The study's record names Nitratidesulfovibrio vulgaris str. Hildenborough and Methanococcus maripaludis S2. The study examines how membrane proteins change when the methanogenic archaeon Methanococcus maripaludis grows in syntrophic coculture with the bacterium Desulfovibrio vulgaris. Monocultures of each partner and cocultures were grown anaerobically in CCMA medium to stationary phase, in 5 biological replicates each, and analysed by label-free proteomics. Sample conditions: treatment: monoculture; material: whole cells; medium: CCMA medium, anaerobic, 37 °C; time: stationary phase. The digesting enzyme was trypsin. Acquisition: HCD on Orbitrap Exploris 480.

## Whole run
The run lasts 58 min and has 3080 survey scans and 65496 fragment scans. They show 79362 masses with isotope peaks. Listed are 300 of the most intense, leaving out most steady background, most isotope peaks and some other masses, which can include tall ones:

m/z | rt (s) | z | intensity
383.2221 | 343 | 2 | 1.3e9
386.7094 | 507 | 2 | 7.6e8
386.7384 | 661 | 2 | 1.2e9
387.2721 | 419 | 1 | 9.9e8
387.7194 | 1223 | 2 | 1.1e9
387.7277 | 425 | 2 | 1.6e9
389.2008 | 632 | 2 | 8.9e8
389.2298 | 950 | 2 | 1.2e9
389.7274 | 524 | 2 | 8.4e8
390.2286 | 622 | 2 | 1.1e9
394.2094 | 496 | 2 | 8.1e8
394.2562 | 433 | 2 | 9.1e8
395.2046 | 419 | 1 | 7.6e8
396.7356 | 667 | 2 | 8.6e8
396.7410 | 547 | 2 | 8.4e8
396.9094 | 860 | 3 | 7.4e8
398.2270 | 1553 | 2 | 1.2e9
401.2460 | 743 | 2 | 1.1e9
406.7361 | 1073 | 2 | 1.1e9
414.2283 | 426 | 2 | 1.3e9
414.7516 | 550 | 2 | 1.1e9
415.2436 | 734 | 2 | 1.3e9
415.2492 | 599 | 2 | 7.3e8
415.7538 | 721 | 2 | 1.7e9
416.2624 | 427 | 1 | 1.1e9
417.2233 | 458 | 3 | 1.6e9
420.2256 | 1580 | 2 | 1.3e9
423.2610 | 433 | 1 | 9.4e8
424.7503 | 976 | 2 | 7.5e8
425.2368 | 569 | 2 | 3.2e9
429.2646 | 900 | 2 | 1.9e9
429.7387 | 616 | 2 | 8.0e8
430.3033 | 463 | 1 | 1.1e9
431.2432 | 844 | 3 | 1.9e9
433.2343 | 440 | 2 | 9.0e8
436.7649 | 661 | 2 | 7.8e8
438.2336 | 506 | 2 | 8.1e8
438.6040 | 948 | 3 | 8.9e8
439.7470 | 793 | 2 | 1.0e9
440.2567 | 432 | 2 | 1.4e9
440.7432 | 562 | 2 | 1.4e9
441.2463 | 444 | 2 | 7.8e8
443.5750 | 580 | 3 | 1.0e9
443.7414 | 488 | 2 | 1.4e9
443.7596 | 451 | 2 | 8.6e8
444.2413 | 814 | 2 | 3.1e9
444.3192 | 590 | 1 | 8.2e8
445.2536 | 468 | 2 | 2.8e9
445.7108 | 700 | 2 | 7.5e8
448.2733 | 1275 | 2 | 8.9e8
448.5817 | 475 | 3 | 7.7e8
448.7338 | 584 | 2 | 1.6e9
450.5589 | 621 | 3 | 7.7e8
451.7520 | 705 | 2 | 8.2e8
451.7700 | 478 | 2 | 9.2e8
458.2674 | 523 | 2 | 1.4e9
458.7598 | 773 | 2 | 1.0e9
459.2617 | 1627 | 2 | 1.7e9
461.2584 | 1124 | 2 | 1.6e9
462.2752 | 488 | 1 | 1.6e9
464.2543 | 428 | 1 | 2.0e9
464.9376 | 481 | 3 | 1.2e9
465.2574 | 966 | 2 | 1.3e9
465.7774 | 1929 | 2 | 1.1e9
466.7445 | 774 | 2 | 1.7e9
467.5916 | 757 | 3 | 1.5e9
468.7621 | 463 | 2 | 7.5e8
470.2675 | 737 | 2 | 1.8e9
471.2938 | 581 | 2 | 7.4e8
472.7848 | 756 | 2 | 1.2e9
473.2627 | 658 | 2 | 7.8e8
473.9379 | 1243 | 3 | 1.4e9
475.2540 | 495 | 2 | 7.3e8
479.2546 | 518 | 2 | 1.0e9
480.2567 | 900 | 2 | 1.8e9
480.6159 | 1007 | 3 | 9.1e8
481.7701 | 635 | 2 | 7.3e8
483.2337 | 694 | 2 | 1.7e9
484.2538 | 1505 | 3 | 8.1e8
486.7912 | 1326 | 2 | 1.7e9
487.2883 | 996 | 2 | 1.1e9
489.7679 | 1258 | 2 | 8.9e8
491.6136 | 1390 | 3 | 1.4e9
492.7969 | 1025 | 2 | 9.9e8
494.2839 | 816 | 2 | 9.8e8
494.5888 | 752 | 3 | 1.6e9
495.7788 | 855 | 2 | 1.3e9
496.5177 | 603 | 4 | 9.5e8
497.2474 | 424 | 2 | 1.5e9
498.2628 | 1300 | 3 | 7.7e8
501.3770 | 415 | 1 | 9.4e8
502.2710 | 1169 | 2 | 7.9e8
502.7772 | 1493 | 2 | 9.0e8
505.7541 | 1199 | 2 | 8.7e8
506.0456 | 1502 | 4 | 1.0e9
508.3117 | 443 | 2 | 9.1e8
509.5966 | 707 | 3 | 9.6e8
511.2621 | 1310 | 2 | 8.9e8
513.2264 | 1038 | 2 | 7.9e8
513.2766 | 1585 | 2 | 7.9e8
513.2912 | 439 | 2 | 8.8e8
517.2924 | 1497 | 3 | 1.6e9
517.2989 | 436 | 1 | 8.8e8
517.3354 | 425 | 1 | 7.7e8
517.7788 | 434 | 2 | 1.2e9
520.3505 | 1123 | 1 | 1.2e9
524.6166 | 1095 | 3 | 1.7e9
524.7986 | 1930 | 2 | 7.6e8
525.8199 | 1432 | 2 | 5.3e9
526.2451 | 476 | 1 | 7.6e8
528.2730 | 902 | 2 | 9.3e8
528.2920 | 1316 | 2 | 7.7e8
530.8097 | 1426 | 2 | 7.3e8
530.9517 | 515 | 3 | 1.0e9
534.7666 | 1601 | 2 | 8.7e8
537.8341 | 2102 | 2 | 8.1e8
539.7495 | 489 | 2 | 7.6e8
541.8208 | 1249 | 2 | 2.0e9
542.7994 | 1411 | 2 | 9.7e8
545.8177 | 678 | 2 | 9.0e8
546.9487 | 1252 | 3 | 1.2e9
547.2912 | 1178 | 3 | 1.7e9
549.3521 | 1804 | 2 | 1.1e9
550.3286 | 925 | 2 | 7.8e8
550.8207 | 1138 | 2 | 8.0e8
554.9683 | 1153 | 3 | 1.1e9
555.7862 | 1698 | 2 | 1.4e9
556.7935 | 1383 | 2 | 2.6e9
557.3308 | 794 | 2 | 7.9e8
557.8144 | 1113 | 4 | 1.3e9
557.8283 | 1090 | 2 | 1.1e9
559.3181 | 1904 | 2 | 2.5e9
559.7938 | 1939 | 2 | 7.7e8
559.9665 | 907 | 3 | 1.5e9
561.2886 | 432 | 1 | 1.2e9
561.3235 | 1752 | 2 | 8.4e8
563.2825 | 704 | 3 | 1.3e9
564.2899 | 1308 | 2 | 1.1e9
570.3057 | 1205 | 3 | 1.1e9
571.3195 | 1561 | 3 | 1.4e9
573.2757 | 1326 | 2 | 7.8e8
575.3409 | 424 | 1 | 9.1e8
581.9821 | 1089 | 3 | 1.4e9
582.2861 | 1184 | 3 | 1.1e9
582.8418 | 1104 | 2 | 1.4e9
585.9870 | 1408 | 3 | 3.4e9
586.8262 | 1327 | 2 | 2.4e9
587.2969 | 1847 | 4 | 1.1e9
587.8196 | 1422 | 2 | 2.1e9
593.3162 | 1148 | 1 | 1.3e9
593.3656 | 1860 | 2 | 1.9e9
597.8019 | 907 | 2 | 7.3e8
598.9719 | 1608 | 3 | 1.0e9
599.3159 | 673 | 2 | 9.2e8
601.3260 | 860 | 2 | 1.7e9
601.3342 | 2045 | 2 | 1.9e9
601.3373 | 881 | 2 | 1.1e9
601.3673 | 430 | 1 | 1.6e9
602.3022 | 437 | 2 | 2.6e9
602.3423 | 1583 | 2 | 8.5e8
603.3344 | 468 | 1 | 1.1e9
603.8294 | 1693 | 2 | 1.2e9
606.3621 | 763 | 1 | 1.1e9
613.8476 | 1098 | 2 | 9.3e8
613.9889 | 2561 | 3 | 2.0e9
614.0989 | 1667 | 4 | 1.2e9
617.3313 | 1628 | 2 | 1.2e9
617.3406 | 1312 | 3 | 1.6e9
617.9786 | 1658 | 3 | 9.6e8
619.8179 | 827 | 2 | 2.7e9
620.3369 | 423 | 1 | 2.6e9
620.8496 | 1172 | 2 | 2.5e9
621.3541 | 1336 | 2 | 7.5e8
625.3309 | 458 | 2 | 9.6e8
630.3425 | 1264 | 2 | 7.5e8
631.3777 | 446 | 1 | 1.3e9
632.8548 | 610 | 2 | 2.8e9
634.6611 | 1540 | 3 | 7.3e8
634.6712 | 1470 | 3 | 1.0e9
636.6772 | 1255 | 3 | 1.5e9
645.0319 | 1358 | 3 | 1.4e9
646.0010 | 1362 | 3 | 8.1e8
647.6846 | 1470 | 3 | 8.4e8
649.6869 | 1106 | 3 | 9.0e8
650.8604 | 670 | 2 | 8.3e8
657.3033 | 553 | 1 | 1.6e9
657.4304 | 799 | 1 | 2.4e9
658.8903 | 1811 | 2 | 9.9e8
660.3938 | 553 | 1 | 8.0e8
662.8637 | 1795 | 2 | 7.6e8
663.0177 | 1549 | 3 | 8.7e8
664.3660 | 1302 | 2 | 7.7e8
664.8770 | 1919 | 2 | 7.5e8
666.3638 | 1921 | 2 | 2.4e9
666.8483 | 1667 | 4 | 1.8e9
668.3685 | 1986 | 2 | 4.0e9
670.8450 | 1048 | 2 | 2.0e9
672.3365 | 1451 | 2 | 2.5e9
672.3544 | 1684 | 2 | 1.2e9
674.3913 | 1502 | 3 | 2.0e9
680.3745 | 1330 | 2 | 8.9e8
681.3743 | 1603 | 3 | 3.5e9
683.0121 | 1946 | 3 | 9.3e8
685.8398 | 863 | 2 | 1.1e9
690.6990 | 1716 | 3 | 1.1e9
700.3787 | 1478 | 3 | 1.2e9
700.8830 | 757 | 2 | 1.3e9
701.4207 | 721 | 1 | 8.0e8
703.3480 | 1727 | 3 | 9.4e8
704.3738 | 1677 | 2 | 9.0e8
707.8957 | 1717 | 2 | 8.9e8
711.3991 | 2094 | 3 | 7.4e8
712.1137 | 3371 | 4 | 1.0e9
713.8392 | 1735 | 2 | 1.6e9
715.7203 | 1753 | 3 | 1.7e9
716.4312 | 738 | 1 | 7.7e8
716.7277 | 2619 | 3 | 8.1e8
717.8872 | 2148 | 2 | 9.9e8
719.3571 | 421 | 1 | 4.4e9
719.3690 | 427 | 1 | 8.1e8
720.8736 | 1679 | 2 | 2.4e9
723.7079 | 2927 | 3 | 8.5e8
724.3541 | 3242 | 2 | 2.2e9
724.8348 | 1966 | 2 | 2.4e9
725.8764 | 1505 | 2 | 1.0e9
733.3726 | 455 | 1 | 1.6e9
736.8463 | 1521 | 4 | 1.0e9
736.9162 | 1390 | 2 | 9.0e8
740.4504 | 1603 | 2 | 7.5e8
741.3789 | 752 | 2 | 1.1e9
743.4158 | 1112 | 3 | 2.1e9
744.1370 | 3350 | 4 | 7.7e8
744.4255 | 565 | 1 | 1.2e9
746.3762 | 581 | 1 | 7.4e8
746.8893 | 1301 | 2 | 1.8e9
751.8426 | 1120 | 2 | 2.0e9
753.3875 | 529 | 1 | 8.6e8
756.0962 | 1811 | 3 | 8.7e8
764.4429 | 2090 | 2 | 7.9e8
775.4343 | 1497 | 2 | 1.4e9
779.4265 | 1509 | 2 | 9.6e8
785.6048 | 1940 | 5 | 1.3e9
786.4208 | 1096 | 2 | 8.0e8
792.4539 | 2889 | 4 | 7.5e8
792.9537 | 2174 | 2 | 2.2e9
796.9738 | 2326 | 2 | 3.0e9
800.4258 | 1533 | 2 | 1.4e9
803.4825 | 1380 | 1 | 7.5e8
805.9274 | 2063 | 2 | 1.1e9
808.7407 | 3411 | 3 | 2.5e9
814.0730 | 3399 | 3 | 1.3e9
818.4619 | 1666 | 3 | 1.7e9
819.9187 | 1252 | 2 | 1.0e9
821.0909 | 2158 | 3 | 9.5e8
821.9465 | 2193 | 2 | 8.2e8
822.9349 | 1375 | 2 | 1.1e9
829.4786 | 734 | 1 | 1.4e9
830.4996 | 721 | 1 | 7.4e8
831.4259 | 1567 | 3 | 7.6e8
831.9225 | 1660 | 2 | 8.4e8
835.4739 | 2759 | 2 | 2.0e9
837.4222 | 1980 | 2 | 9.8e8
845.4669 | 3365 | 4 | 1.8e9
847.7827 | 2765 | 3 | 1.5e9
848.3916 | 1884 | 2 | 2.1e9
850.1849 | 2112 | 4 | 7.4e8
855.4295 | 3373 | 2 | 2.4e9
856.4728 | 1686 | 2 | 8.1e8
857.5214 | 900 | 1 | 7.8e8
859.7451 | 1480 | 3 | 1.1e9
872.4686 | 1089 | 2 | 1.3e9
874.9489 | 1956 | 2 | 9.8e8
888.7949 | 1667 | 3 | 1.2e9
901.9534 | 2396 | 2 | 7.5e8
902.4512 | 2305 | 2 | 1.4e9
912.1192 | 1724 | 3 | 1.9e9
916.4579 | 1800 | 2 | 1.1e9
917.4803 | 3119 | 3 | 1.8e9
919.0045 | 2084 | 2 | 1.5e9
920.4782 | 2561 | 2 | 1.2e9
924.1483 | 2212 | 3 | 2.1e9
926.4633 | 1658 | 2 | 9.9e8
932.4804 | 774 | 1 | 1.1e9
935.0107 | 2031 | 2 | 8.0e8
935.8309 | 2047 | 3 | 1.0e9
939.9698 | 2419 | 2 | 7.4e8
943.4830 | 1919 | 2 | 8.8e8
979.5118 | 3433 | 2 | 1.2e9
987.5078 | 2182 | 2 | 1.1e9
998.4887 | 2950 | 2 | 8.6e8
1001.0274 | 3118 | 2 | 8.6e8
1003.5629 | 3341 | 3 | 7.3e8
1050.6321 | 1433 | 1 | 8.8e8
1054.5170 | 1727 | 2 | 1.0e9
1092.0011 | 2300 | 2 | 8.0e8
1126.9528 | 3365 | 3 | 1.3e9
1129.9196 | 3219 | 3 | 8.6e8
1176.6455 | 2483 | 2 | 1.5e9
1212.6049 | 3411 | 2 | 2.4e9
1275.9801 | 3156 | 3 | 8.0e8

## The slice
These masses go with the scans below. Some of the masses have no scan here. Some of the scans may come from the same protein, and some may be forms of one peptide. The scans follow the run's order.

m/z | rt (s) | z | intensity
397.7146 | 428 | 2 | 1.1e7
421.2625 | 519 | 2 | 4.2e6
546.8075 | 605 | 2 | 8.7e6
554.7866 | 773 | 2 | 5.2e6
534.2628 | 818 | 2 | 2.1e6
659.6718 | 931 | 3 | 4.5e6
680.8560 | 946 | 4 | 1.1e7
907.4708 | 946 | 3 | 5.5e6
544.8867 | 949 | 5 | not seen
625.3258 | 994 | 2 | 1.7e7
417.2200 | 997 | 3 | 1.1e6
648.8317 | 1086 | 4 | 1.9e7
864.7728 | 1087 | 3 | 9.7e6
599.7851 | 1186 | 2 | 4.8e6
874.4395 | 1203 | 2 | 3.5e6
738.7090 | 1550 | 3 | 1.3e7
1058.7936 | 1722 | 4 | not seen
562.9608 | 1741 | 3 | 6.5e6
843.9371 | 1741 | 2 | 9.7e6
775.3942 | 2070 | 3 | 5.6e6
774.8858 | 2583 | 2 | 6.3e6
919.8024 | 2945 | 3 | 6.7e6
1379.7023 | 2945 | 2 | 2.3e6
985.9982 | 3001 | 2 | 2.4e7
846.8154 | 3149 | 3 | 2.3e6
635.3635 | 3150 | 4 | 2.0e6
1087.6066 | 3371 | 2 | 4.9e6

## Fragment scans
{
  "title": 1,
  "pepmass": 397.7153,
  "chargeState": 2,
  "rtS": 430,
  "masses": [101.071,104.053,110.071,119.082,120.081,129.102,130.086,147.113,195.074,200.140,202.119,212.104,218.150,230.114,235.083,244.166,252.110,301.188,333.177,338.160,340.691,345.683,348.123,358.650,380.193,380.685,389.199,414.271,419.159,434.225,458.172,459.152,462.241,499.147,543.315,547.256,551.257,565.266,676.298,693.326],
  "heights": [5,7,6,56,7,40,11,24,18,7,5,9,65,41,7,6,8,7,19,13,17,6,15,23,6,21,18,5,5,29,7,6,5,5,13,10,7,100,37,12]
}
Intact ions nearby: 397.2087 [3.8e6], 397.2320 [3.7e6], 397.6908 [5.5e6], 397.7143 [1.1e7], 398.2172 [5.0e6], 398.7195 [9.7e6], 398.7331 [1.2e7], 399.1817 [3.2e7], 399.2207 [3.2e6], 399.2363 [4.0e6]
Ranking:
  NHEIGPK	99%
Fragment ions: Imm-H 110.071, y1-18 129.102, y1-17 130.086, y1 147.113, b2-17 235.083, y2 244.166, b2 252.110, y3 301.188, y6^2+ 340.691, precursor-17^2+ 389.199, y4 414.271, y5 543.315, b5 551.257

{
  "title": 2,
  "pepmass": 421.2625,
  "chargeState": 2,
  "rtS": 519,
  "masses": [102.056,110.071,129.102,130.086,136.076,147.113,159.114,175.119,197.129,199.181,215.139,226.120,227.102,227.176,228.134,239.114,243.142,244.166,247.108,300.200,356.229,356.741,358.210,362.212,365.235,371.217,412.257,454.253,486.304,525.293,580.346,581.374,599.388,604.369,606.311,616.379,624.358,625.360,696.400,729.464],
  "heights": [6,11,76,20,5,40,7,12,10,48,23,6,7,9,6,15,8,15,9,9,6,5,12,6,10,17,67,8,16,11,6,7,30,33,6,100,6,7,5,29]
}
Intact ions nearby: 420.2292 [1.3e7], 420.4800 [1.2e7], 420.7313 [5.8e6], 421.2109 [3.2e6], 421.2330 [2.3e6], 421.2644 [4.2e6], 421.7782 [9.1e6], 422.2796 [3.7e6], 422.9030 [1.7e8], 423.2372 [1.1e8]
Ranking:
  ELLKNPK	95%
Fragment ions: a1 102.056, y1-18 129.102, y1-17 130.086, y1 147.113, a2 215.139, y2 244.166, y5^2+ 300.200, internal LKN 356.229, y6^2+ 356.741, y3 358.210, precursor-18^2+ 412.257, y4 486.304, b5-18 580.346, y5 599.388

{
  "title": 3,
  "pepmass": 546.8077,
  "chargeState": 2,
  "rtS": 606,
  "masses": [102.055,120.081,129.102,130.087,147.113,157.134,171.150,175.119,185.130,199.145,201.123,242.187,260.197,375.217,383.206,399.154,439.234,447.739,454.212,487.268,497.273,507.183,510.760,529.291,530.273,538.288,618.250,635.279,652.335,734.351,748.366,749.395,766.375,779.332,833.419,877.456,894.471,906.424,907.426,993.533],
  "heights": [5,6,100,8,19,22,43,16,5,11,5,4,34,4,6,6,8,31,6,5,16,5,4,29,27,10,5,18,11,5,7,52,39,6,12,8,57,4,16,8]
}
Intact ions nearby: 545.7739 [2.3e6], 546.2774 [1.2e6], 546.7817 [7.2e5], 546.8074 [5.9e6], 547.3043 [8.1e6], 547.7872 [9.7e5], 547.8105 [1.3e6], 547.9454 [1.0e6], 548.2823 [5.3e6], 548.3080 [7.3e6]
Ranking:
  VVKNNYDLK	99%
Fragment ions: y1-18 129.102, y1-17 130.087, y1 147.113, a2 171.150, b2 199.145, y2-18 242.187, y2 260.197, y7^2+ 447.739, y8^2+ 497.273, internal NNYD 507.183, y4 538.288, y5 652.335, y6-18 748.366, y6 766.375, b7 833.419, y7 894.471, y8 993.533

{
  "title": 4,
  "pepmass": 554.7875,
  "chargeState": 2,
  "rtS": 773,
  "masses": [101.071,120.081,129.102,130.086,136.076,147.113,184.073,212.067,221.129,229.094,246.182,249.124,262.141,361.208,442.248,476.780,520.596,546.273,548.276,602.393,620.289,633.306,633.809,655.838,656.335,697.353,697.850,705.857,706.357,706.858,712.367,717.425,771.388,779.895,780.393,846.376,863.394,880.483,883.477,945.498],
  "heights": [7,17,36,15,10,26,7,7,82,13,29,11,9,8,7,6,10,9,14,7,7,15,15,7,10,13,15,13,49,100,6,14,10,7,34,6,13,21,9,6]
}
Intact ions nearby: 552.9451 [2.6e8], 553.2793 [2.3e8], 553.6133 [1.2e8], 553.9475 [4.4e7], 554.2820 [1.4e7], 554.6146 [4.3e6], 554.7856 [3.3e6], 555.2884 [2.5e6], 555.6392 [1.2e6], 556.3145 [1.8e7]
Ranking:
  NNYDLKDVK	99%
Fragment ions: y1-18 129.102, y1-17 130.086, Imm-Y 136.076, y1 147.113, b2-17 212.067, b2 229.094, y2 246.182, y3 361.208, precursor-17^2+ 546.273, y5 602.393, y6 717.425, b7-17 846.376, b7 863.394, y7 880.483

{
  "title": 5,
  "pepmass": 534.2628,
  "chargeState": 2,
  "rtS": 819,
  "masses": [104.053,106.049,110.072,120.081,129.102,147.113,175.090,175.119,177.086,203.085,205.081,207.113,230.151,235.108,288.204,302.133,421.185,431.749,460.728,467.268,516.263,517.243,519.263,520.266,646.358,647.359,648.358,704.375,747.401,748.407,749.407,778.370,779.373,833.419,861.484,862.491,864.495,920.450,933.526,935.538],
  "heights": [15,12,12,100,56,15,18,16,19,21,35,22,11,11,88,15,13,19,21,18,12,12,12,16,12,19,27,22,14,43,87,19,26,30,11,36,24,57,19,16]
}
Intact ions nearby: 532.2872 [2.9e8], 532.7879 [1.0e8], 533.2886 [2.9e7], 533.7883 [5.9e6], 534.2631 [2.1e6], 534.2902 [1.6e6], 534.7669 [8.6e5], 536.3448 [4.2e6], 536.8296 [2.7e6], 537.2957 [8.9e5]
Ranking:
  FSENEWKK	99%
Fragment ions: Imm-F 120.081, y1-18 129.102, y1 147.113, a2 207.113, b2 235.108, y7^2+ 460.728, y5 704.375, y6 833.419, y7 920.450

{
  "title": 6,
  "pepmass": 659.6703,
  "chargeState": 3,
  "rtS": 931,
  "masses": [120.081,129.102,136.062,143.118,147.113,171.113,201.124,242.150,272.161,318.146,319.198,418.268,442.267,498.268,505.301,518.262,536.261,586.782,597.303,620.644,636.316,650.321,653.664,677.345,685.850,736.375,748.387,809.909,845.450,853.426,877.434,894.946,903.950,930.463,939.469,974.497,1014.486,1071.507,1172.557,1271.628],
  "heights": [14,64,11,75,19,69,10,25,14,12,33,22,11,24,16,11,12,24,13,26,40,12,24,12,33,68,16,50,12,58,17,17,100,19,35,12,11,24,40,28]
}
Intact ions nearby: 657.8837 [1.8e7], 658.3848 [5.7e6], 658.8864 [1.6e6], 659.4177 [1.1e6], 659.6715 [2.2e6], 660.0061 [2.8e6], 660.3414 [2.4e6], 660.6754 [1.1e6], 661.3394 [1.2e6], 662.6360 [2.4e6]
Ranking:
  VATSFTVVTGHEAGDKTEK	99%
Fragment ions: Imm-F 120.081, y1-18 129.102, a2 143.118, y1 147.113, b2 171.113, internal TV 201.124, b3 272.161, y4 505.301, y10^2+ 536.261, y11^2+ 586.782, y12^2+ 636.316, precursor-18^3+ 653.664, y6 677.345, y13^2+ 685.850, y14^2+ 736.375, y7 748.387, y15^2+ 809.909, y16^2+ 853.426, y8 877.434, y17-18^2+ 894.946, y17^2+ 903.950, y18-18^2+ 930.463, y18^2+ 939.469, y9 1014.486, y10 1071.507, y11 1172.557, y12 1271.628

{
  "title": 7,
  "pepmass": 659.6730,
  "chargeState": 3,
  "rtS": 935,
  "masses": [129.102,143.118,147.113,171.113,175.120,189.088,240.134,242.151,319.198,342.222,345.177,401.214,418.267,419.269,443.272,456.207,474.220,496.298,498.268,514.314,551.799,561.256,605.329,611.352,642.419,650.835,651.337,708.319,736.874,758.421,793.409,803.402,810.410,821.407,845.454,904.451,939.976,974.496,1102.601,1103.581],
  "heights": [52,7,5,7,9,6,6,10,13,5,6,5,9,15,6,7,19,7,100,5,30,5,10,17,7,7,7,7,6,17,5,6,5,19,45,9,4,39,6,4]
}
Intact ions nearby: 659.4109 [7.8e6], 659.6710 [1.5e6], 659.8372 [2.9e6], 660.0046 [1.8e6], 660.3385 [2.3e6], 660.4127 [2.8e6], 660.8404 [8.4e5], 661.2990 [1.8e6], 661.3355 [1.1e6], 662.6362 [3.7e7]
Ranking:
  VATSFTVVTGHEAGDKTEK	60%
Fragment ions: y1-18 129.102, a2 143.118, y1 147.113, b2 171.113, b13^2+ 650.835, b13^2+ 13C 651.337
Likely also present: SEKESFIPPER/2 at m/z 659.84, with y1 175.120, b3 345.177, y3 401.214, b4 474.220, y4 498.268, y5 611.352, b6 708.319, y6 758.421, b7 821.407, y7 845.454, y8 974.496

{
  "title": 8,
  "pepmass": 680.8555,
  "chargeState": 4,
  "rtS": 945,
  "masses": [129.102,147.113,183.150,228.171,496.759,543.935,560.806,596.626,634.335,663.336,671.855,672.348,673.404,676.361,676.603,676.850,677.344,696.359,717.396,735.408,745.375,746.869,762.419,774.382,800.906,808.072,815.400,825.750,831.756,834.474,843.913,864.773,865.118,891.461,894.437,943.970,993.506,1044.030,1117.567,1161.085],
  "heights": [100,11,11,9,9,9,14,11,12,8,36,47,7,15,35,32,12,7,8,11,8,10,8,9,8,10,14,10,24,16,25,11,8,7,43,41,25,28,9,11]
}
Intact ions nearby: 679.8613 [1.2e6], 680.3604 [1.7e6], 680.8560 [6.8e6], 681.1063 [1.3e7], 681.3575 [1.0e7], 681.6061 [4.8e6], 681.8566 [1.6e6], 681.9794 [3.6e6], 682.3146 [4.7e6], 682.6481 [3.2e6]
Ranking:
  KVATSFTVVTGHEAGDKTEKEMQVK	99%
Fragment ions: y1-18 129.102, y1 147.113, b2 228.171, y8^2+ 496.759, y14^3+ 543.935, y9^2+ 560.806, y16^3+ 596.626, precursor-18^4+ 676.361, precursor-17^4+ 676.603, precursor-17^4+ 13C 676.850, b20^3+ 696.359, b7-18 717.396, b7 735.408, y20^3+ 745.375, y13^2+ 746.869, y6 762.419, y21^3+ 774.382, b16^2+ 800.906, y22^3+ 808.072, y14^2+ 815.400, b23^3+ 825.750, y23^3+ 831.756, b8 834.474, y15^2+ 843.913, y24^3+ 864.773, y7 891.461, y16^2+ 894.437, y17^2+ 943.970, y18^2+ 993.506, y20^2+ 1117.567, y21^2+ 1161.085

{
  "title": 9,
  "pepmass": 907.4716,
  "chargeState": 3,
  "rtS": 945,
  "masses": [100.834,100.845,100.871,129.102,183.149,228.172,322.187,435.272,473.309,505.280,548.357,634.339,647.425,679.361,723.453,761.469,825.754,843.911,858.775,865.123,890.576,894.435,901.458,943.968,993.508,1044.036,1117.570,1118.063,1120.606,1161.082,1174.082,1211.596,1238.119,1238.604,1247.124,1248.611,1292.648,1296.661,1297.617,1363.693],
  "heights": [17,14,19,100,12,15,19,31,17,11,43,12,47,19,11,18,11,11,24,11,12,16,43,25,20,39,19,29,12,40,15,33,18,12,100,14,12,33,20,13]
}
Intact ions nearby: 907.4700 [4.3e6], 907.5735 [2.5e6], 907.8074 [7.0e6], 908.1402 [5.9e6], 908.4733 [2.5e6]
Same neutral mass as scan 8, at another charge and at about the same time. The peaks in common include scan 8's b2, y15^2+, y16^2+, y17^2+, y18^2+, y20^2+ and y21^2+.
Ranking:
  KVATSFTVVTGHEAGDKTEKEMQVK	99%
Fragment ions: y1-18 129.102, b2 228.172, y4 505.280, b13^2+ 679.361, y15^2+ 843.911, y16^2+ 894.435, precursor-18^3+ 901.458, y17^2+ 943.968, y18^2+ 993.508, b20^2+ 1044.036, y20^2+ 1117.570, y20^2+ 13C 1118.063, y9 1120.606, y21^2+ 1161.082, b22^2+ 1174.082, y22^2+ 1211.596, b23^2+ 1238.119, y23-17^2+ 1238.604, y23^2+ 1247.124, y11 1292.648, y24^2+ 1296.661, y12 1363.693

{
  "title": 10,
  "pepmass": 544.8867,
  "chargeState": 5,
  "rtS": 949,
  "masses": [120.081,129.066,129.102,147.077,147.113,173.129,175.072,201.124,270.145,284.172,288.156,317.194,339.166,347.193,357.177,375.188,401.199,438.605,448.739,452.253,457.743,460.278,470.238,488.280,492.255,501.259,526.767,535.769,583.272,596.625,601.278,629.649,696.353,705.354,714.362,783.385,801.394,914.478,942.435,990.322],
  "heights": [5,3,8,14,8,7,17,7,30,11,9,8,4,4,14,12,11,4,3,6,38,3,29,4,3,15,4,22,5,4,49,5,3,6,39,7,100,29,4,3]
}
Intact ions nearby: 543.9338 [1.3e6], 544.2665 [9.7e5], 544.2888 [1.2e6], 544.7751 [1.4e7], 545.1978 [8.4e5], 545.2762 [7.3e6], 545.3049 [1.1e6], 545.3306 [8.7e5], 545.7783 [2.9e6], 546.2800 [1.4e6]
The same neutral mass as scan 8, in a different charge state and at about the same time. Shared peaks include scan 8's b20^3+, y1 and y16^3+.
Ranking:
  KVATSFTVVTGHEAGDKTEKEMQVK	60%
Fragment ions: Imm-F 120.081, y1-18 129.102, y1 147.113, y16^3+ 596.625, y17^3+ 629.649, b20^3+ 696.353

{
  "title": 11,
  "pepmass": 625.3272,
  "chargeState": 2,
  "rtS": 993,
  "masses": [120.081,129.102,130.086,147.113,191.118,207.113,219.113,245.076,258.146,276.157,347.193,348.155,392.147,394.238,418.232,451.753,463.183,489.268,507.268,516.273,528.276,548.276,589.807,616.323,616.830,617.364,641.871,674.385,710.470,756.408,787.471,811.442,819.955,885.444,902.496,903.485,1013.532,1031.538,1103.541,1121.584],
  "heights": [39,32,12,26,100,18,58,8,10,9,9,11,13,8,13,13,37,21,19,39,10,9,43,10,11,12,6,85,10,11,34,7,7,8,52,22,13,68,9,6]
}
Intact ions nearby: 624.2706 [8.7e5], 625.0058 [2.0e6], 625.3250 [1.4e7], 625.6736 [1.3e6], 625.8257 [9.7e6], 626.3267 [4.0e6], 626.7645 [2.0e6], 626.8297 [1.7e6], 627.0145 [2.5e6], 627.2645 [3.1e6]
Ranking:
  AFEDIGKAAAEK	99%
Fragment ions: Imm-F 120.081, y1-18 129.102, y1-17 130.086, y1 147.113, a2 191.118, b2 219.113, internal ED 245.076, y2-18 258.146, y2 276.157, y3 347.193, b3 348.155, internal FED 392.147, y8^2+ 394.238, y4 418.232, y9^2+ 451.753, b4 463.183, y5 489.268, y10-18^2+ 507.268, y10^2+ 516.273, y11^2+ 589.807, precursor-18^2+ 616.323, precursor-18^2+ 13C 616.830, y6 617.364, y7 674.385, y8 787.471, b9-18 885.444, y9 902.496, y10-18 1013.532, y10 1031.538, b11 1103.541

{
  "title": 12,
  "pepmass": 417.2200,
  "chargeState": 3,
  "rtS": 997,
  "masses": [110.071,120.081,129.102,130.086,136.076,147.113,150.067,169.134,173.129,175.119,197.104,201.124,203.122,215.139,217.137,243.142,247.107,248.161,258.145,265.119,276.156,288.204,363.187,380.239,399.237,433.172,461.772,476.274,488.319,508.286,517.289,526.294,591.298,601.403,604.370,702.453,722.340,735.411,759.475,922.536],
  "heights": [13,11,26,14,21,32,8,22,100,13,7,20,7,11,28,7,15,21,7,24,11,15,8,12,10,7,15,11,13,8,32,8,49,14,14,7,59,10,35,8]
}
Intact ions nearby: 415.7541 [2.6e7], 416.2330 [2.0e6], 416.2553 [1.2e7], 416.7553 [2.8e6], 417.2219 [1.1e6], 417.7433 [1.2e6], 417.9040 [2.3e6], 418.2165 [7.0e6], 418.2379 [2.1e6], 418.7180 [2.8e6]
Ranking:
  AFEDIGKAAAEK	60%
Fragment ions: Imm-F 120.081, y1-18 129.102, y1-17 130.086, y1 147.113, y2-18 258.145, y2 276.156

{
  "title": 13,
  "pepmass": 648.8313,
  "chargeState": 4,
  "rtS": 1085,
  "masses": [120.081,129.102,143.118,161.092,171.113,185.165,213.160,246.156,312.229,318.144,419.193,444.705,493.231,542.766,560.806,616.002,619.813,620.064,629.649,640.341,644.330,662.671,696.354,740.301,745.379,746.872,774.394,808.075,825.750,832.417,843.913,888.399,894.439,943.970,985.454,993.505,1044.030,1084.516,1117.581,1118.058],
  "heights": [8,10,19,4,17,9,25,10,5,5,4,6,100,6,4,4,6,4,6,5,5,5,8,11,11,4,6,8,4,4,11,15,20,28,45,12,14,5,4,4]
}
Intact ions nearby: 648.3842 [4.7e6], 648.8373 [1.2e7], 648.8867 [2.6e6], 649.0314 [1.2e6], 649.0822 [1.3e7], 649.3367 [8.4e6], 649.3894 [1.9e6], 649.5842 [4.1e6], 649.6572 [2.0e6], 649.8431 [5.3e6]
Relative to scan 8, this peptide measures about 128.10 Da lighter. Shared peaks include scan 8's y13^2+, y15^2+, y16^2+, y17^2+, y18^2+, y20^3+, y21^3+ and y22^3+.
Ranking:
  VATSFTVVTGHEAGDKTEKEMQVK	90%
Fragment ions: Imm-F 120.081, y1-18 129.102, a2 143.118, b2 171.113, y9^2+ 560.806, y17^3+ 629.649, precursor-18^4+ 644.330, y18^3+ 662.671, y19^3+ 696.354, y20^3+ 745.379, y13^2+ 746.872, y21^3+ 774.394, y22^3+ 808.075, y15^2+ 843.913, y16^2+ 894.439, y17^2+ 943.970, y18^2+ 993.505, y19^2+ 1044.030

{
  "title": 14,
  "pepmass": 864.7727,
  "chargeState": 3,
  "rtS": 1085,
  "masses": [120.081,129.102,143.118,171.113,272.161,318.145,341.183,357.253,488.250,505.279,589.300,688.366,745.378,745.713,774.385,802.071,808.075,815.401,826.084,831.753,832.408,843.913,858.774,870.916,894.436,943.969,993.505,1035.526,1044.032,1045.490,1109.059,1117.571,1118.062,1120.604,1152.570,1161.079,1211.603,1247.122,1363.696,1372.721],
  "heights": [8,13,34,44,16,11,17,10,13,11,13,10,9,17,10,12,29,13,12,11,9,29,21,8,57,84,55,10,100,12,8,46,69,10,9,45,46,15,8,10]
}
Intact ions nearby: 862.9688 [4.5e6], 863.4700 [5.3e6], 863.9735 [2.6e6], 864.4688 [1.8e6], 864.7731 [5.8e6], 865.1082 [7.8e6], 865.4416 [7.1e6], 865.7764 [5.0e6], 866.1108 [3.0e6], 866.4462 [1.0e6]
Same neutral mass as scan 13, at another charge and at about the same time. Shared peaks include that scan's b2, y15^2+, y16^2+, y17^2+, y18^2+, y19^2+, y21^3+ and y22^3+.
Ranking:
  VATSFTVVTGHEAGDKTEKEMQVK	99%
Fragment ions: Imm-F 120.081, y1-18 129.102, a2 143.118, b2 171.113, b3 272.161, b4-18 341.183, b5-18 488.250, y4 505.279, b6-18 589.300, b7-18 688.366, y21^3+ 774.385, y22^3+ 808.075, y14^2+ 815.401, y23^3+ 831.753, y15^2+ 843.913, precursor-18^3+ 858.774, y16^2+ 894.436, y17^2+ 943.969, y18^2+ 993.505, y19^2+ 1044.032, y20-17^2+ 1109.059, y20^2+ 1117.571, y9 1120.604, y21-17^2+ 1152.570, y21^2+ 1161.079, y22^2+ 1211.603, y23^2+ 1247.122, y12 1363.696

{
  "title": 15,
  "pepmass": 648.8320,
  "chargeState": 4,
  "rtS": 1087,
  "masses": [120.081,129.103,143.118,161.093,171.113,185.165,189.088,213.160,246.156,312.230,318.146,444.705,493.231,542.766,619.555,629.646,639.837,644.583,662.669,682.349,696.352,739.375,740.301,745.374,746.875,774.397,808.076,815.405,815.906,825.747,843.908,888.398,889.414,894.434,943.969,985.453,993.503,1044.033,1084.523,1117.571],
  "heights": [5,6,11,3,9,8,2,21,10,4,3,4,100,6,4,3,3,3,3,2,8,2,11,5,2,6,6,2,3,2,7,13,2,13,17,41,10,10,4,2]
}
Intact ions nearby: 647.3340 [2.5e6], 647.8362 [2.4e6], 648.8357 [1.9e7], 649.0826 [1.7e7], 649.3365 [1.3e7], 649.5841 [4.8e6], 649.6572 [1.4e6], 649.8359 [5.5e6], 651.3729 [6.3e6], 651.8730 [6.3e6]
The same neutral mass as scan 14, at another charge and at about the same time. The peaks in common include scan 14's y15^2+, y16^2+, y17^2+, y18^2+, y19^2+, y20^2+, y21^3+ and y22^3+.
Ranking:
  VATSFTVVTGHEAGDKTEKEMQVK	90%
Fragment ions: Imm-F 120.081, y1-18 129.103, a2 143.118, b2 171.113, y17^3+ 629.646, precursor-17^4+ 644.583, y18^3+ 662.669, y12^2+ 682.349, y19^3+ 696.352, y20^3+ 745.374, y13^2+ 746.875, y21^3+ 774.397, y22^3+ 808.076, y14^2+ 815.405, y14^2+ 13C 815.906, y15^2+ 843.908, y16^2+ 894.434, y17^2+ 943.969, y18^2+ 993.503, y19^2+ 1044.033, y20^2+ 1117.571
Likely also present: VIVPPANNMDAR/2 at m/z 648.84, with b2 213.160, y2 246.156, b3 312.230, y8 888.398, y9 985.453, y10 1084.523

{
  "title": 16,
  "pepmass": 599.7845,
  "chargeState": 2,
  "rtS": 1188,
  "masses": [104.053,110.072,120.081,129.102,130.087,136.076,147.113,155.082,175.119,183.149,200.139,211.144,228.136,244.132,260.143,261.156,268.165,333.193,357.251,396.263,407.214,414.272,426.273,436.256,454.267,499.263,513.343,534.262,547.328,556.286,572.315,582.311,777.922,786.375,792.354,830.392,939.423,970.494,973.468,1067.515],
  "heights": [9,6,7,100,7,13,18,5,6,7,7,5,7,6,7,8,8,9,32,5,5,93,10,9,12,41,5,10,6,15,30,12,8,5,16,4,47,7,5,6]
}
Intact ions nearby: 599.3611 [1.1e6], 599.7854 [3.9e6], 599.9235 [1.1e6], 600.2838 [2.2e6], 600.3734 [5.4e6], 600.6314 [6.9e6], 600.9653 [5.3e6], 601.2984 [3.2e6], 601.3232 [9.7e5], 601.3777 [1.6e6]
Ranking:
  MKFSENEWK	99%
Fragment ions: Imm-M 104.053, Imm-F 120.081, y1-18 129.102, y1-17 130.087, y1 147.113, b2 260.143, y2 333.193, b3 407.214, y8^2+ 534.262, y6 792.354, y7 939.423, y8 1067.515

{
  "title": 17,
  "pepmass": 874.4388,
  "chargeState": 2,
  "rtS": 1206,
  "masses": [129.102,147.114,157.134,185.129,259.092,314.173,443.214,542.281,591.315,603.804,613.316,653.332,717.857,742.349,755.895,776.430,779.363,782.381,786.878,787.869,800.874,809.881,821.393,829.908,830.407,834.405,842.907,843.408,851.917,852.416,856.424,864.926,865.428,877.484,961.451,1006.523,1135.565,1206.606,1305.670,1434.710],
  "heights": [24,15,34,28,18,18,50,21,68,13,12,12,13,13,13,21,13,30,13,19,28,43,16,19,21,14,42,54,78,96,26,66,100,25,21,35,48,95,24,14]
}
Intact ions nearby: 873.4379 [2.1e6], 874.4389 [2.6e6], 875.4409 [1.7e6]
Ranking:
  AIEEVAEETGKPEFAK	75%
Fragment ions: y1-18 129.102, y1 147.114, a2 157.134, b2 185.129, internal EE 259.092, b3 314.173, b4 443.214, b5 542.281, y5 591.315, y11^2+ 603.804, b6 613.316, y12^2+ 653.332, y13^2+ 717.857, y7 776.430, y14^2+ 782.381, y15-17^2+ 830.407, y8 877.484, y9 1006.523, y10 1135.565, y11 1206.606, y12 1305.670, y13 1434.710

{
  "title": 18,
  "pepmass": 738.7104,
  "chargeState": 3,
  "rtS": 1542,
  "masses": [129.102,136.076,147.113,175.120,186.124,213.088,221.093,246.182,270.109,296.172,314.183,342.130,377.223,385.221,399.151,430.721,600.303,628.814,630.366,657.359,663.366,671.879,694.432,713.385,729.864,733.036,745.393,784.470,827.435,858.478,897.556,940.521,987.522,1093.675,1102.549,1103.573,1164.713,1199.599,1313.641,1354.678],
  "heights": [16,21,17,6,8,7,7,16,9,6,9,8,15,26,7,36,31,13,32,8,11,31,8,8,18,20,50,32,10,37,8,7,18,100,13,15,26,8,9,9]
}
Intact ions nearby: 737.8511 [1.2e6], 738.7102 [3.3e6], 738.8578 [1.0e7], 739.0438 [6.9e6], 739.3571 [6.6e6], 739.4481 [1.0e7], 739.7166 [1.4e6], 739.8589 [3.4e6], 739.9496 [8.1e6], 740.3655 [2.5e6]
Ranking:
  RNENTPVAILMDGTRENQR	60%
Fragment ions: y1 175.120, y7^2+ 430.721, precursor-17^3+ 733.036, b12 1354.678
Likely also present: YGGPDEIDGPVMVK/2 at m/z 738.86, with y1 147.113, b2 221.093, y2 246.182, y3 377.223, y6 630.366, y7 745.393, y8 858.478, y9 987.522, y10 1102.549, y11 1199.599, y13 1313.641

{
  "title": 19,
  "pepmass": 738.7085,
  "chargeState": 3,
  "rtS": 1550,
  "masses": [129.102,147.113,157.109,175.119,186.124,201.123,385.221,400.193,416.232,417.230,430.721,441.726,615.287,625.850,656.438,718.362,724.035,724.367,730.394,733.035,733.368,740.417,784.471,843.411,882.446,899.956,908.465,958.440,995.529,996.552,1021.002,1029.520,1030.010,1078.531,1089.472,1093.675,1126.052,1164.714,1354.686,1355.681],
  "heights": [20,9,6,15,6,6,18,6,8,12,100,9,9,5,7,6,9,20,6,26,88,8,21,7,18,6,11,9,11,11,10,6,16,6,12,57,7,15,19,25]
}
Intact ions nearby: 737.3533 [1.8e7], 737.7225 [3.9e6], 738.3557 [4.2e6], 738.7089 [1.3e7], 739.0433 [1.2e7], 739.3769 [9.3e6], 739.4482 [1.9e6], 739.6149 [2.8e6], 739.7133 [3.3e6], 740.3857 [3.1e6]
Ranking:
  RNENTPVAILMDGTRENQR	90%
Fragment ions: y1-18 157.109, y1 175.119, b3 400.193, y7^2+ 430.721, b8^2+ 441.726, b5 615.287, precursor-17^3+ 733.035, y7-17 843.411, b8 882.446, y8-17 958.440, b9 995.529, y18-17^2+ 1021.002, y9-17 1089.472, b12 1354.686, b12 13C 1355.681
Likely also present: GKQAPVIPLITGQR/2 at m/z 739.45, with b2 186.124, b4 385.221, y7 784.471, y10 1093.675, y11 1164.714

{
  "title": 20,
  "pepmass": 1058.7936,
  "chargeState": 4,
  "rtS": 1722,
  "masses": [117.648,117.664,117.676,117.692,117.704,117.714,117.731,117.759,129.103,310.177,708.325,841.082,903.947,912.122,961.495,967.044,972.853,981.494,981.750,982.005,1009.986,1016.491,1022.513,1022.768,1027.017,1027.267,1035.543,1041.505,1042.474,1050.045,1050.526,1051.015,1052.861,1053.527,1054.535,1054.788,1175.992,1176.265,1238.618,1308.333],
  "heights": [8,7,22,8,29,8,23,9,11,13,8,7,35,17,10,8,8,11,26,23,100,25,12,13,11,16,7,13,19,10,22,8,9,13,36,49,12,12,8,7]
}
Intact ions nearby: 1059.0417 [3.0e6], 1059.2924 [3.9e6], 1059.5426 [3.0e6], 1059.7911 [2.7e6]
Ranking: no confident match

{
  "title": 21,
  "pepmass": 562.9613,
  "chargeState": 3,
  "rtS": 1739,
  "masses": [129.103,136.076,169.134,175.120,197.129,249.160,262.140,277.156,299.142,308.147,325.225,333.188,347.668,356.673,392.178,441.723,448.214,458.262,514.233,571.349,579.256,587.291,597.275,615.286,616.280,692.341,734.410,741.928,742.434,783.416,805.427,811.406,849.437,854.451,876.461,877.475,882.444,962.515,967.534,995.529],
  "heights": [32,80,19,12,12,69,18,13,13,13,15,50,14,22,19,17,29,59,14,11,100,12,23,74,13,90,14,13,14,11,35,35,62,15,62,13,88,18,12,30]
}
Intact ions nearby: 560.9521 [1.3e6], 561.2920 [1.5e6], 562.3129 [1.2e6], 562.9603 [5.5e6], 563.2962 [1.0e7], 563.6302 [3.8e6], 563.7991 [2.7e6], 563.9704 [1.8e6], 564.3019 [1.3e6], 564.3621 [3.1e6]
Compared with scan 19, the neutral mass is about 527.24 Da lighter. Shared peaks include scan 19's b5, b8, b8^2+, b9 and y1.
Ranking:
  RNENTPVAILMDGTR	99%
Fragment ions: internal PV-28 169.134, y1 175.120, internal PV 197.129, b5-18^2+ 299.142, b5^2+ 308.147, y3 333.188, b6-18^2+ 347.668, b6^2+ 356.673, b8^2+ 441.723, y4 448.214, b4 514.233, y5 579.256, a5 587.291, b5-18 597.275, b5 615.286, y6 692.341, a7 783.416, y7 805.427, b7 811.406, a8 854.451, y8 876.461, b8 882.444, a9 967.534, b9 995.529

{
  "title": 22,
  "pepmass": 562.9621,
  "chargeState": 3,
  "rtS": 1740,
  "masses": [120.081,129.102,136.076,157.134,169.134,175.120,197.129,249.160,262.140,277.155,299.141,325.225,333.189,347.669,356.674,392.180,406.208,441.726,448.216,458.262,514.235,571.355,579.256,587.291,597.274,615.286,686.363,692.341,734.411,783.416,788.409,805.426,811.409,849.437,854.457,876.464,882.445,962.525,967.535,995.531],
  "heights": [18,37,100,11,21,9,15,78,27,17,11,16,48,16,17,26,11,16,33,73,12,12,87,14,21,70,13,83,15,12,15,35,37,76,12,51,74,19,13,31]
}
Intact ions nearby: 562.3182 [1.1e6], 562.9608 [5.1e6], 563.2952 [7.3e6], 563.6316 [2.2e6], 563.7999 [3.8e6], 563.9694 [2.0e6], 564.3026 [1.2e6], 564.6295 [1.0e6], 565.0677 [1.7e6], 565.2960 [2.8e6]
The same precursor as scan 21 and at about the same time. The peaks in common include scan 21's b9, y1, y3, y4, y5, y6, y7 and y8.
Ranking:
  RNENTPVAILMDGTR	99%
Fragment ions: internal PV-28 169.134, y1 175.120, internal PV 197.129, b5-18^2+ 299.141, y3 333.189, b6-18^2+ 347.669, b6^2+ 356.674, b7^2+ 406.208, b8^2+ 441.726, y4 448.216, b4 514.235, y5 579.256, a5 587.291, b5-18 597.274, b5 615.286, y6 692.341, a7 783.416, y7 805.426, b7 811.409, y8 876.464, b8 882.445, a9 967.535, b9 995.531

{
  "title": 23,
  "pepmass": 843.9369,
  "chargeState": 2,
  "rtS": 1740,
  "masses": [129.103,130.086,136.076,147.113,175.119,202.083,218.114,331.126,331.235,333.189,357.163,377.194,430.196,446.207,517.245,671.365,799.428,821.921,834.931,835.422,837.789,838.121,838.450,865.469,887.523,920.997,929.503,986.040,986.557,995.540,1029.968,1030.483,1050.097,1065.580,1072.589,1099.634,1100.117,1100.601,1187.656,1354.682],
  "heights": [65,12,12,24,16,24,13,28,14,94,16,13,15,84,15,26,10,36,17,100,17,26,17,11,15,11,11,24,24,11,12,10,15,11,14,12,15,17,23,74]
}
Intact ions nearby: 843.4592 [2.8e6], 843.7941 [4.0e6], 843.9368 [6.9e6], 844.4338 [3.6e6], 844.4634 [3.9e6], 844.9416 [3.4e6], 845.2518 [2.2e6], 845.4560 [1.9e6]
Ranking:
  RNENTPVAILMDGTR	90%
Fragment ions: y1 175.119, y3 333.189, precursor-18^2+ 834.931, precursor-17^2+ 835.422, y10 1072.589, b12 1354.682
Likely also present: NSEVKIQGDEKISNVEKAIDALK/3 at m/z 843.46, with y1 147.113, b2 202.083, b3 331.126, y3 331.235, b4 430.196, b7 799.428, y8 887.523

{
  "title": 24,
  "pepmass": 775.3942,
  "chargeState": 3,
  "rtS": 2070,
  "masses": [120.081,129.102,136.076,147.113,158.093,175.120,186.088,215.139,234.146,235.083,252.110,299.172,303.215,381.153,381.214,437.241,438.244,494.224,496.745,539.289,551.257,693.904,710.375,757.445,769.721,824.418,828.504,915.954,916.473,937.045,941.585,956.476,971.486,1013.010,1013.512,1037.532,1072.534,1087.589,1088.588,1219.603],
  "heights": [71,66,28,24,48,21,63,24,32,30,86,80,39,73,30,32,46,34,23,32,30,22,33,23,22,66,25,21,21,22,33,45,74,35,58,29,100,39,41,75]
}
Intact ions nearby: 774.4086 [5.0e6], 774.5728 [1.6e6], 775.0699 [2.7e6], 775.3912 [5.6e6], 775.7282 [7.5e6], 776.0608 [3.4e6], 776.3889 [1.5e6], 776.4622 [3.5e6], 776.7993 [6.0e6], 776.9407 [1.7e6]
Relative to scan 1, this peptide measures about 1529.74 Da heavier. Shared peaks include scan 1's b2, b5 and y1.
Ranking:
  NHEIGPKDTLFTFNSELFSK	99%
Fragment ions: Imm-F 120.081, y1-18 129.102, y1 147.113, internal TL 215.139, y2 234.146, b2-17 235.083, b2 252.110, b3 381.153, y3 381.214, b9^2+ 496.745, b5 551.257, y6 710.375, precursor-17^3+ 769.721, y7 824.418, y8 971.486, y9 1072.534, y10 1219.603

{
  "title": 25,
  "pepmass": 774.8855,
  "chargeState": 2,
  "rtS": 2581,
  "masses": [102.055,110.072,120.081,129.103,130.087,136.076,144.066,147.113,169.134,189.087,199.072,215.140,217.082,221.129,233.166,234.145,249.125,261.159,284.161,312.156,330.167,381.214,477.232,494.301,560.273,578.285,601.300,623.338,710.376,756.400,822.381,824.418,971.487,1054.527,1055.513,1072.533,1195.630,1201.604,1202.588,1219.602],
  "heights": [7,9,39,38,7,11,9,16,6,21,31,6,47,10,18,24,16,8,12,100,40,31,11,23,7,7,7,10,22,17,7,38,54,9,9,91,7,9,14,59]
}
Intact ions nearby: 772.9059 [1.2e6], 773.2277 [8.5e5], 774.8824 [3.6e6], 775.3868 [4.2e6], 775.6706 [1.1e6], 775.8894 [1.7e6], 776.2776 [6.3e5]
Relative to scan 24, this peptide measures about 775.40 Da lighter. The peaks in common include that scan's y1, y2, y3, y6, y7, y8, y9 and y10.
Ranking:
  DTLFTFNSELFSK	99%
Fragment ions: Imm-E 102.055, Imm-F 120.081, y1-18 129.103, y1-17 130.087, y1 147.113, a2 189.087, b2-18 199.072, internal TL 215.140, b2 217.082, internal FT-28 221.129, internal LF-28 233.166, y2 234.145, internal FT 249.125, internal LF 261.159, b3-18 312.156, b3 330.167, y3 381.214, b4 477.232, y4 494.301, b5-18 560.273, b5 578.285, y10-18^2+ 601.300, y5 623.338, y6 710.376, y7 824.418, y8 971.487, y9-18 1054.527, y9-17 1055.513, y9 1072.533, y10 1219.602

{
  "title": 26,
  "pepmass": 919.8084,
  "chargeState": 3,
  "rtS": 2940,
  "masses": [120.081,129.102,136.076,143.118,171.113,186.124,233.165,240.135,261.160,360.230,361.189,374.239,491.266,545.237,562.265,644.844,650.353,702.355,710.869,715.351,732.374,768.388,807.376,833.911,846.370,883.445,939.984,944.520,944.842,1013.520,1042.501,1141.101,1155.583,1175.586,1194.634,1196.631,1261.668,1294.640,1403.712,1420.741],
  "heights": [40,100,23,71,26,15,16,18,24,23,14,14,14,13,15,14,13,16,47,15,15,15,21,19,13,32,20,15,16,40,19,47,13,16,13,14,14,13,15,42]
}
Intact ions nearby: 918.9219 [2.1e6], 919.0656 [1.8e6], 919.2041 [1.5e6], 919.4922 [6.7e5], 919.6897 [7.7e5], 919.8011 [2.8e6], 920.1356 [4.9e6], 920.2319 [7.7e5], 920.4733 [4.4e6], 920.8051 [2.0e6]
Ranking:
  GIGSGFNVFIVMDPESTDKLFEKLN	90%
Fragment ions: Imm-F 120.081, a2 143.118, b2 171.113, internal FI-28 233.165, internal FI 261.160, internal VFI 360.230, internal FNV 361.189, y3 374.239, y5 650.353, y12-17^2+ 702.355, y12^2+ 710.869, b8-17 715.351, b8 732.374, y13^2+ 768.388, y14^2+ 833.911, y15^2+ 883.445, y16^2+ 939.984, y17^2+ 1013.520, y10 1194.634, y12-17 1403.712, y12 1420.741

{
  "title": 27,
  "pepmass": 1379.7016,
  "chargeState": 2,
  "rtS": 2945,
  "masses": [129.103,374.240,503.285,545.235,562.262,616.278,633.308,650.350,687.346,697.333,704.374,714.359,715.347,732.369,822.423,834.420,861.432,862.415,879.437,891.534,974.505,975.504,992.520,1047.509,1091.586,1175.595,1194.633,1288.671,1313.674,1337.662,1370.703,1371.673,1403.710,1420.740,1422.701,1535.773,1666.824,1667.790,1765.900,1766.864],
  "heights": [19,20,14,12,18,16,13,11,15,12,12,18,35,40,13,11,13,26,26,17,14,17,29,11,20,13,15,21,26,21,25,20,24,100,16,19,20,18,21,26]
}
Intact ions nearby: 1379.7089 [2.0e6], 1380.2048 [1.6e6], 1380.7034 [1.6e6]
Ranking:
  GIGSGFNVFIVMDPESTDKLFEKLN isolated at M+1	99%
Fragment ions: y3 374.240, y4 503.285, b7-17 616.278, b7 633.308, y5 650.350, a8 704.374, b8-18 714.359, b8-17 715.347, b8 732.369, b9-18 861.432, b9-17 862.415, b9 879.437, y7 891.534, b10-18 974.505, b10-17 975.504, b10 992.520, b11 1091.586, y10 1194.633, b13 1337.662, precursor-17^2+ 1370.703, y12-17 1403.710, y12 1420.740, y13 1535.773, y14 1666.824, y15 1765.900

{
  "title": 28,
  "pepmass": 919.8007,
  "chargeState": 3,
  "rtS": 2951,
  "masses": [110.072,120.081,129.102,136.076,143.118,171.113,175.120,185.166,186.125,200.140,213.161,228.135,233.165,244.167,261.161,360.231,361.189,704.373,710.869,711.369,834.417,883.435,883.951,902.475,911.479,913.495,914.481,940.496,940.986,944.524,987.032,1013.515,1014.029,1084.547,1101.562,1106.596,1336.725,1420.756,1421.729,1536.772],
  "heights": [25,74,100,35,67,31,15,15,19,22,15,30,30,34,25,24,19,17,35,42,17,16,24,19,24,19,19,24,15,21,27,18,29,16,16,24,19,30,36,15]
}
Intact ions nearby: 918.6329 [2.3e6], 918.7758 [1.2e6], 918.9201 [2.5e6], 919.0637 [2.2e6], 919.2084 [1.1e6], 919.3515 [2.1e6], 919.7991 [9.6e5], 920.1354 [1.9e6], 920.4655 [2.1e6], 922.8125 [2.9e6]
Same precursor as scan 26 and at about the same time. Shared peaks include scan 26's b2, y12^2+, y15^2+ and y17^2+.
Ranking:
  GIGSGFNVFIVMDPESTDKLFEKLN	60%
Fragment ions: Imm-F 120.081, a2 143.118, b2 171.113, a3 200.140, b3 228.135, internal VFI 360.231, internal FNV 361.189, y12^2+ 710.869, y12^2+ 13C 711.369, y15^2+ 883.435, y17^2+ 1013.515

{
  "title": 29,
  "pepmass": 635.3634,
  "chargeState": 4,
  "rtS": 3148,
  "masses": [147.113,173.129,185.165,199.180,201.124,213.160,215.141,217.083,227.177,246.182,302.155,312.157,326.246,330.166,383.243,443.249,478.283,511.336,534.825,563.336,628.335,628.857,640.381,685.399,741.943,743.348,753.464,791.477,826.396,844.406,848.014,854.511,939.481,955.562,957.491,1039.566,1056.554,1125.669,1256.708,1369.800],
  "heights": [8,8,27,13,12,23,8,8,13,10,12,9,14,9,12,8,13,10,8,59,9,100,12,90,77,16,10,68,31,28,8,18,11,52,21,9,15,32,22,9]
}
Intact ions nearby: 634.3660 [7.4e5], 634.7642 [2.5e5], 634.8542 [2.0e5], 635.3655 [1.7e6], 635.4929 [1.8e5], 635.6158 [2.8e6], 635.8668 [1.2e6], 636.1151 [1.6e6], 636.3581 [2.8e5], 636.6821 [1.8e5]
Ranking:
  LSELNADTIVILMGITTLEKHVK	99%
Fragment ions: y1 147.113, a2 173.129, internal IV-28 185.165, internal IL-28 199.180, b2 201.124, internal IV 213.160, internal TI 215.141, internal SE 217.083, internal IL 227.177, y2 246.182, internal LMG 302.155, b3-18 312.157, internal IVI 326.246, b3 330.166, y3 383.243, b4 443.249, y8^2+ 478.283, y4 511.336, y9^2+ 534.825, y10^2+ 563.336, b6 628.335, y11^2+ 628.857, y5 640.381, y12^2+ 685.399, y13^2+ 741.943, y6 753.464, y14^2+ 791.477, b8-18 826.396, b8 844.406, y15^2+ 848.014, y7 854.511, b9-18 939.481, y8 955.562, b9 957.491, b10 1056.554, y10 1125.669, y11 1256.708, y12 1369.800

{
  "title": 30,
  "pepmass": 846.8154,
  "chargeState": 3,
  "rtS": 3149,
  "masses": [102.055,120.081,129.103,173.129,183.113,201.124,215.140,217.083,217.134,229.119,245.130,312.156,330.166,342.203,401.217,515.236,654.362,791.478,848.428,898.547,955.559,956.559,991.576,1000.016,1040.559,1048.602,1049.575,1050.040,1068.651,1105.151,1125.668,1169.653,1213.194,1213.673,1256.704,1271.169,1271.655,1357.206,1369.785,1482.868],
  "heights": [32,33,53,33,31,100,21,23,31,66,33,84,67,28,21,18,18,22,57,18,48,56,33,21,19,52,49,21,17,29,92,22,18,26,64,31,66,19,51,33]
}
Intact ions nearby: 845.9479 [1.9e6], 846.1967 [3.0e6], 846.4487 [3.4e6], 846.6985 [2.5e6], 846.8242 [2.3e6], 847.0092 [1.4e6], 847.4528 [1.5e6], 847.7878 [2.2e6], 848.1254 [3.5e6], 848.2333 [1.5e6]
The same neutral mass as scan 29, in a different charge state and at about the same time. Shared peaks include scan 29's b2, b3, y8, y10, y11, y12 and y14^2+.
Ranking:
  LSELNADTIVILMGITTLEKHVK	99%
Fragment ions: Imm-E 102.055, y1-18 129.103, a2 173.129, b2-18 183.113, b2 201.124, internal TI 215.140, internal SE 217.083, b3-18 312.156, b3 330.166, y14^2+ 791.478, y16^2+ 898.547, y8 955.559, y8 13C 956.559, y18^2+ 991.576, y19^2+ 1048.602, y9 1068.651, y20^2+ 1105.151, y10 1125.668, b11 1169.653, y22^2+ 1213.194, y11 1256.704, y12 1369.785, y13 1482.868

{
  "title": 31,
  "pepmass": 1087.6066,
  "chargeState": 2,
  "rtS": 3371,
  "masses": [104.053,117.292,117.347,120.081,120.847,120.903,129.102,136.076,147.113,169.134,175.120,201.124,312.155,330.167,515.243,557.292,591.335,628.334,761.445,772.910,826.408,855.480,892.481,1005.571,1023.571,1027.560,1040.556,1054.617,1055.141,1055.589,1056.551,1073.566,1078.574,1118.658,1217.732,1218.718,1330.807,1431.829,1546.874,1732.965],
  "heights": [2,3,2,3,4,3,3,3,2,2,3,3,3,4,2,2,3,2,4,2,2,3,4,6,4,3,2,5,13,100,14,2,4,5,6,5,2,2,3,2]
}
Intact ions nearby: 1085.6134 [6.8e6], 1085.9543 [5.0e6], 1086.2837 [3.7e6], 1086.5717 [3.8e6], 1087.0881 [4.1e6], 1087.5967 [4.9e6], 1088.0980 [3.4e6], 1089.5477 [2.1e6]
Relative to scan 30, this peptide measures about 364.23 Da lighter. Recurring here: that scan's b2 and b3. Shifted by that mass: that scan's y8 to 591.335 (y5 here), y10 to 761.445 (y7 here), y11 to 892.481 (y8 here), y12 to 1005.571 (y9 here), y13 to 1118.658 (y10 here).
Ranking:
  LSELNADTIVILMGITTLEK	99%
Fragment ions: Imm-M 104.053, y1-18 129.102, y1 147.113, b2 201.124, b3-18 312.155, b3 330.167, b5 557.292, y5 591.335, b6 628.334, y7 761.445, b8-18 826.408, y8 892.481, y9 1005.571, b10 1056.551, y10 1118.658, y11 1217.732, y12 1330.807, y13 1431.829, y14 1546.874

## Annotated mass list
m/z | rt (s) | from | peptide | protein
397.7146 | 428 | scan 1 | NHEIGPK | Probable chemotaxis-related protein (Q6LYQ6)
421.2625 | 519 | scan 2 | ELLKNPK | cobA
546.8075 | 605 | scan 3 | VVKNNYDLK | Probable chemotaxis-related protein (Q6LYQ6)
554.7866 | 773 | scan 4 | NNYDLKDVK | Probable chemotaxis-related protein (Q6LYQ6)
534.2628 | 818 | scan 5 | FSENEWKK | Probable chemotaxis-related protein (Q6LYQ6)
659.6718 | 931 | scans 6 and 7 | VATSFTVVTGHEAGDKTEK | cobA
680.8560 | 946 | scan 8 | KVATSFTVVTGHEAGDKTEKEMQVK | cobA
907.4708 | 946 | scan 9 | KVATSFTVVTGHEAGDKTEKEMQVK | cobA
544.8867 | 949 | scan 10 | KVATSFTVVTGHEAGDKTEKEMQVK (uncertain) | cobA, if the peptide is right
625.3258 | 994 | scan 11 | AFEDIGKAAAEK | Probable chemotaxis-related protein (Q6LYQ6)
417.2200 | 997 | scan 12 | AFEDIGKAAAEK (uncertain) | Probable chemotaxis-related protein (Q6LYQ6), if the peptide is right
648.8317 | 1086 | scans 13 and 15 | VATSFTVVTGHEAGDKTEKEMQVK | cobA
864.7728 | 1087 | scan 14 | VATSFTVVTGHEAGDKTEKEMQVK | cobA
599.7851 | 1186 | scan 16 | MKFSENEWK | Probable chemotaxis-related protein (Q6LYQ6)
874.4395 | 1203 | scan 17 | AIEEVAEETGKPEFAK (uncertain) | -
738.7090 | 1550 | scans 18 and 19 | RNENTPVAILMDGTRENQR | cobA
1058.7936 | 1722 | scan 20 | unknown | -
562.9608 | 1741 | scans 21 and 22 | RNENTPVAILMDGTR | cobA
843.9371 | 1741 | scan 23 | RNENTPVAILMDGTR | cobA
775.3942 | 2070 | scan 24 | NHEIGPKDTLFTFNSELFSK | Probable chemotaxis-related protein (Q6LYQ6)
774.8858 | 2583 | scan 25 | DTLFTFNSELFSK | Probable chemotaxis-related protein (Q6LYQ6)
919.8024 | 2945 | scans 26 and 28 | GIGSGFNVFIVMDPESTDKLFEKLN | Probable chemotaxis-related protein (Q6LYQ6)
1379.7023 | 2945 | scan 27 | GIGSGFNVFIVMDPESTDKLFEKLN isolated at M+1 | Probable chemotaxis-related protein (Q6LYQ6)
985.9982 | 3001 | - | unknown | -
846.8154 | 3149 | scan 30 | LSELNADTIVILMGITTLEKHVK | cobA
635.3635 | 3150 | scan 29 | LSELNADTIVILMGITTLEKHVK | cobA
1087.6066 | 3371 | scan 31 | LSELNADTIVILMGITTLEK | cobA

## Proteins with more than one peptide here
- Scans 1, 3, 4, 5, 11, 16, 24, 25, 26 and 27: 9 peptides of Probable chemotaxis-related protein (MMP0932, Q6LYQ6). These scans cover residues 1-10, 26-49 and 185-229 of its 229 residues. Scans 12 and 28 may belong here too.
- Scans 2, 6, 8, 9, 13, 14, 15, 19, 21, 22, 23, 29, 30 and 31: 8 peptides of uroporphyrinogen-III C-methyltransferase (cobA, Q6LYM4). These scans cover residues 133-206 of its 239 residues. Scans 7, 10 and 18 may belong here too.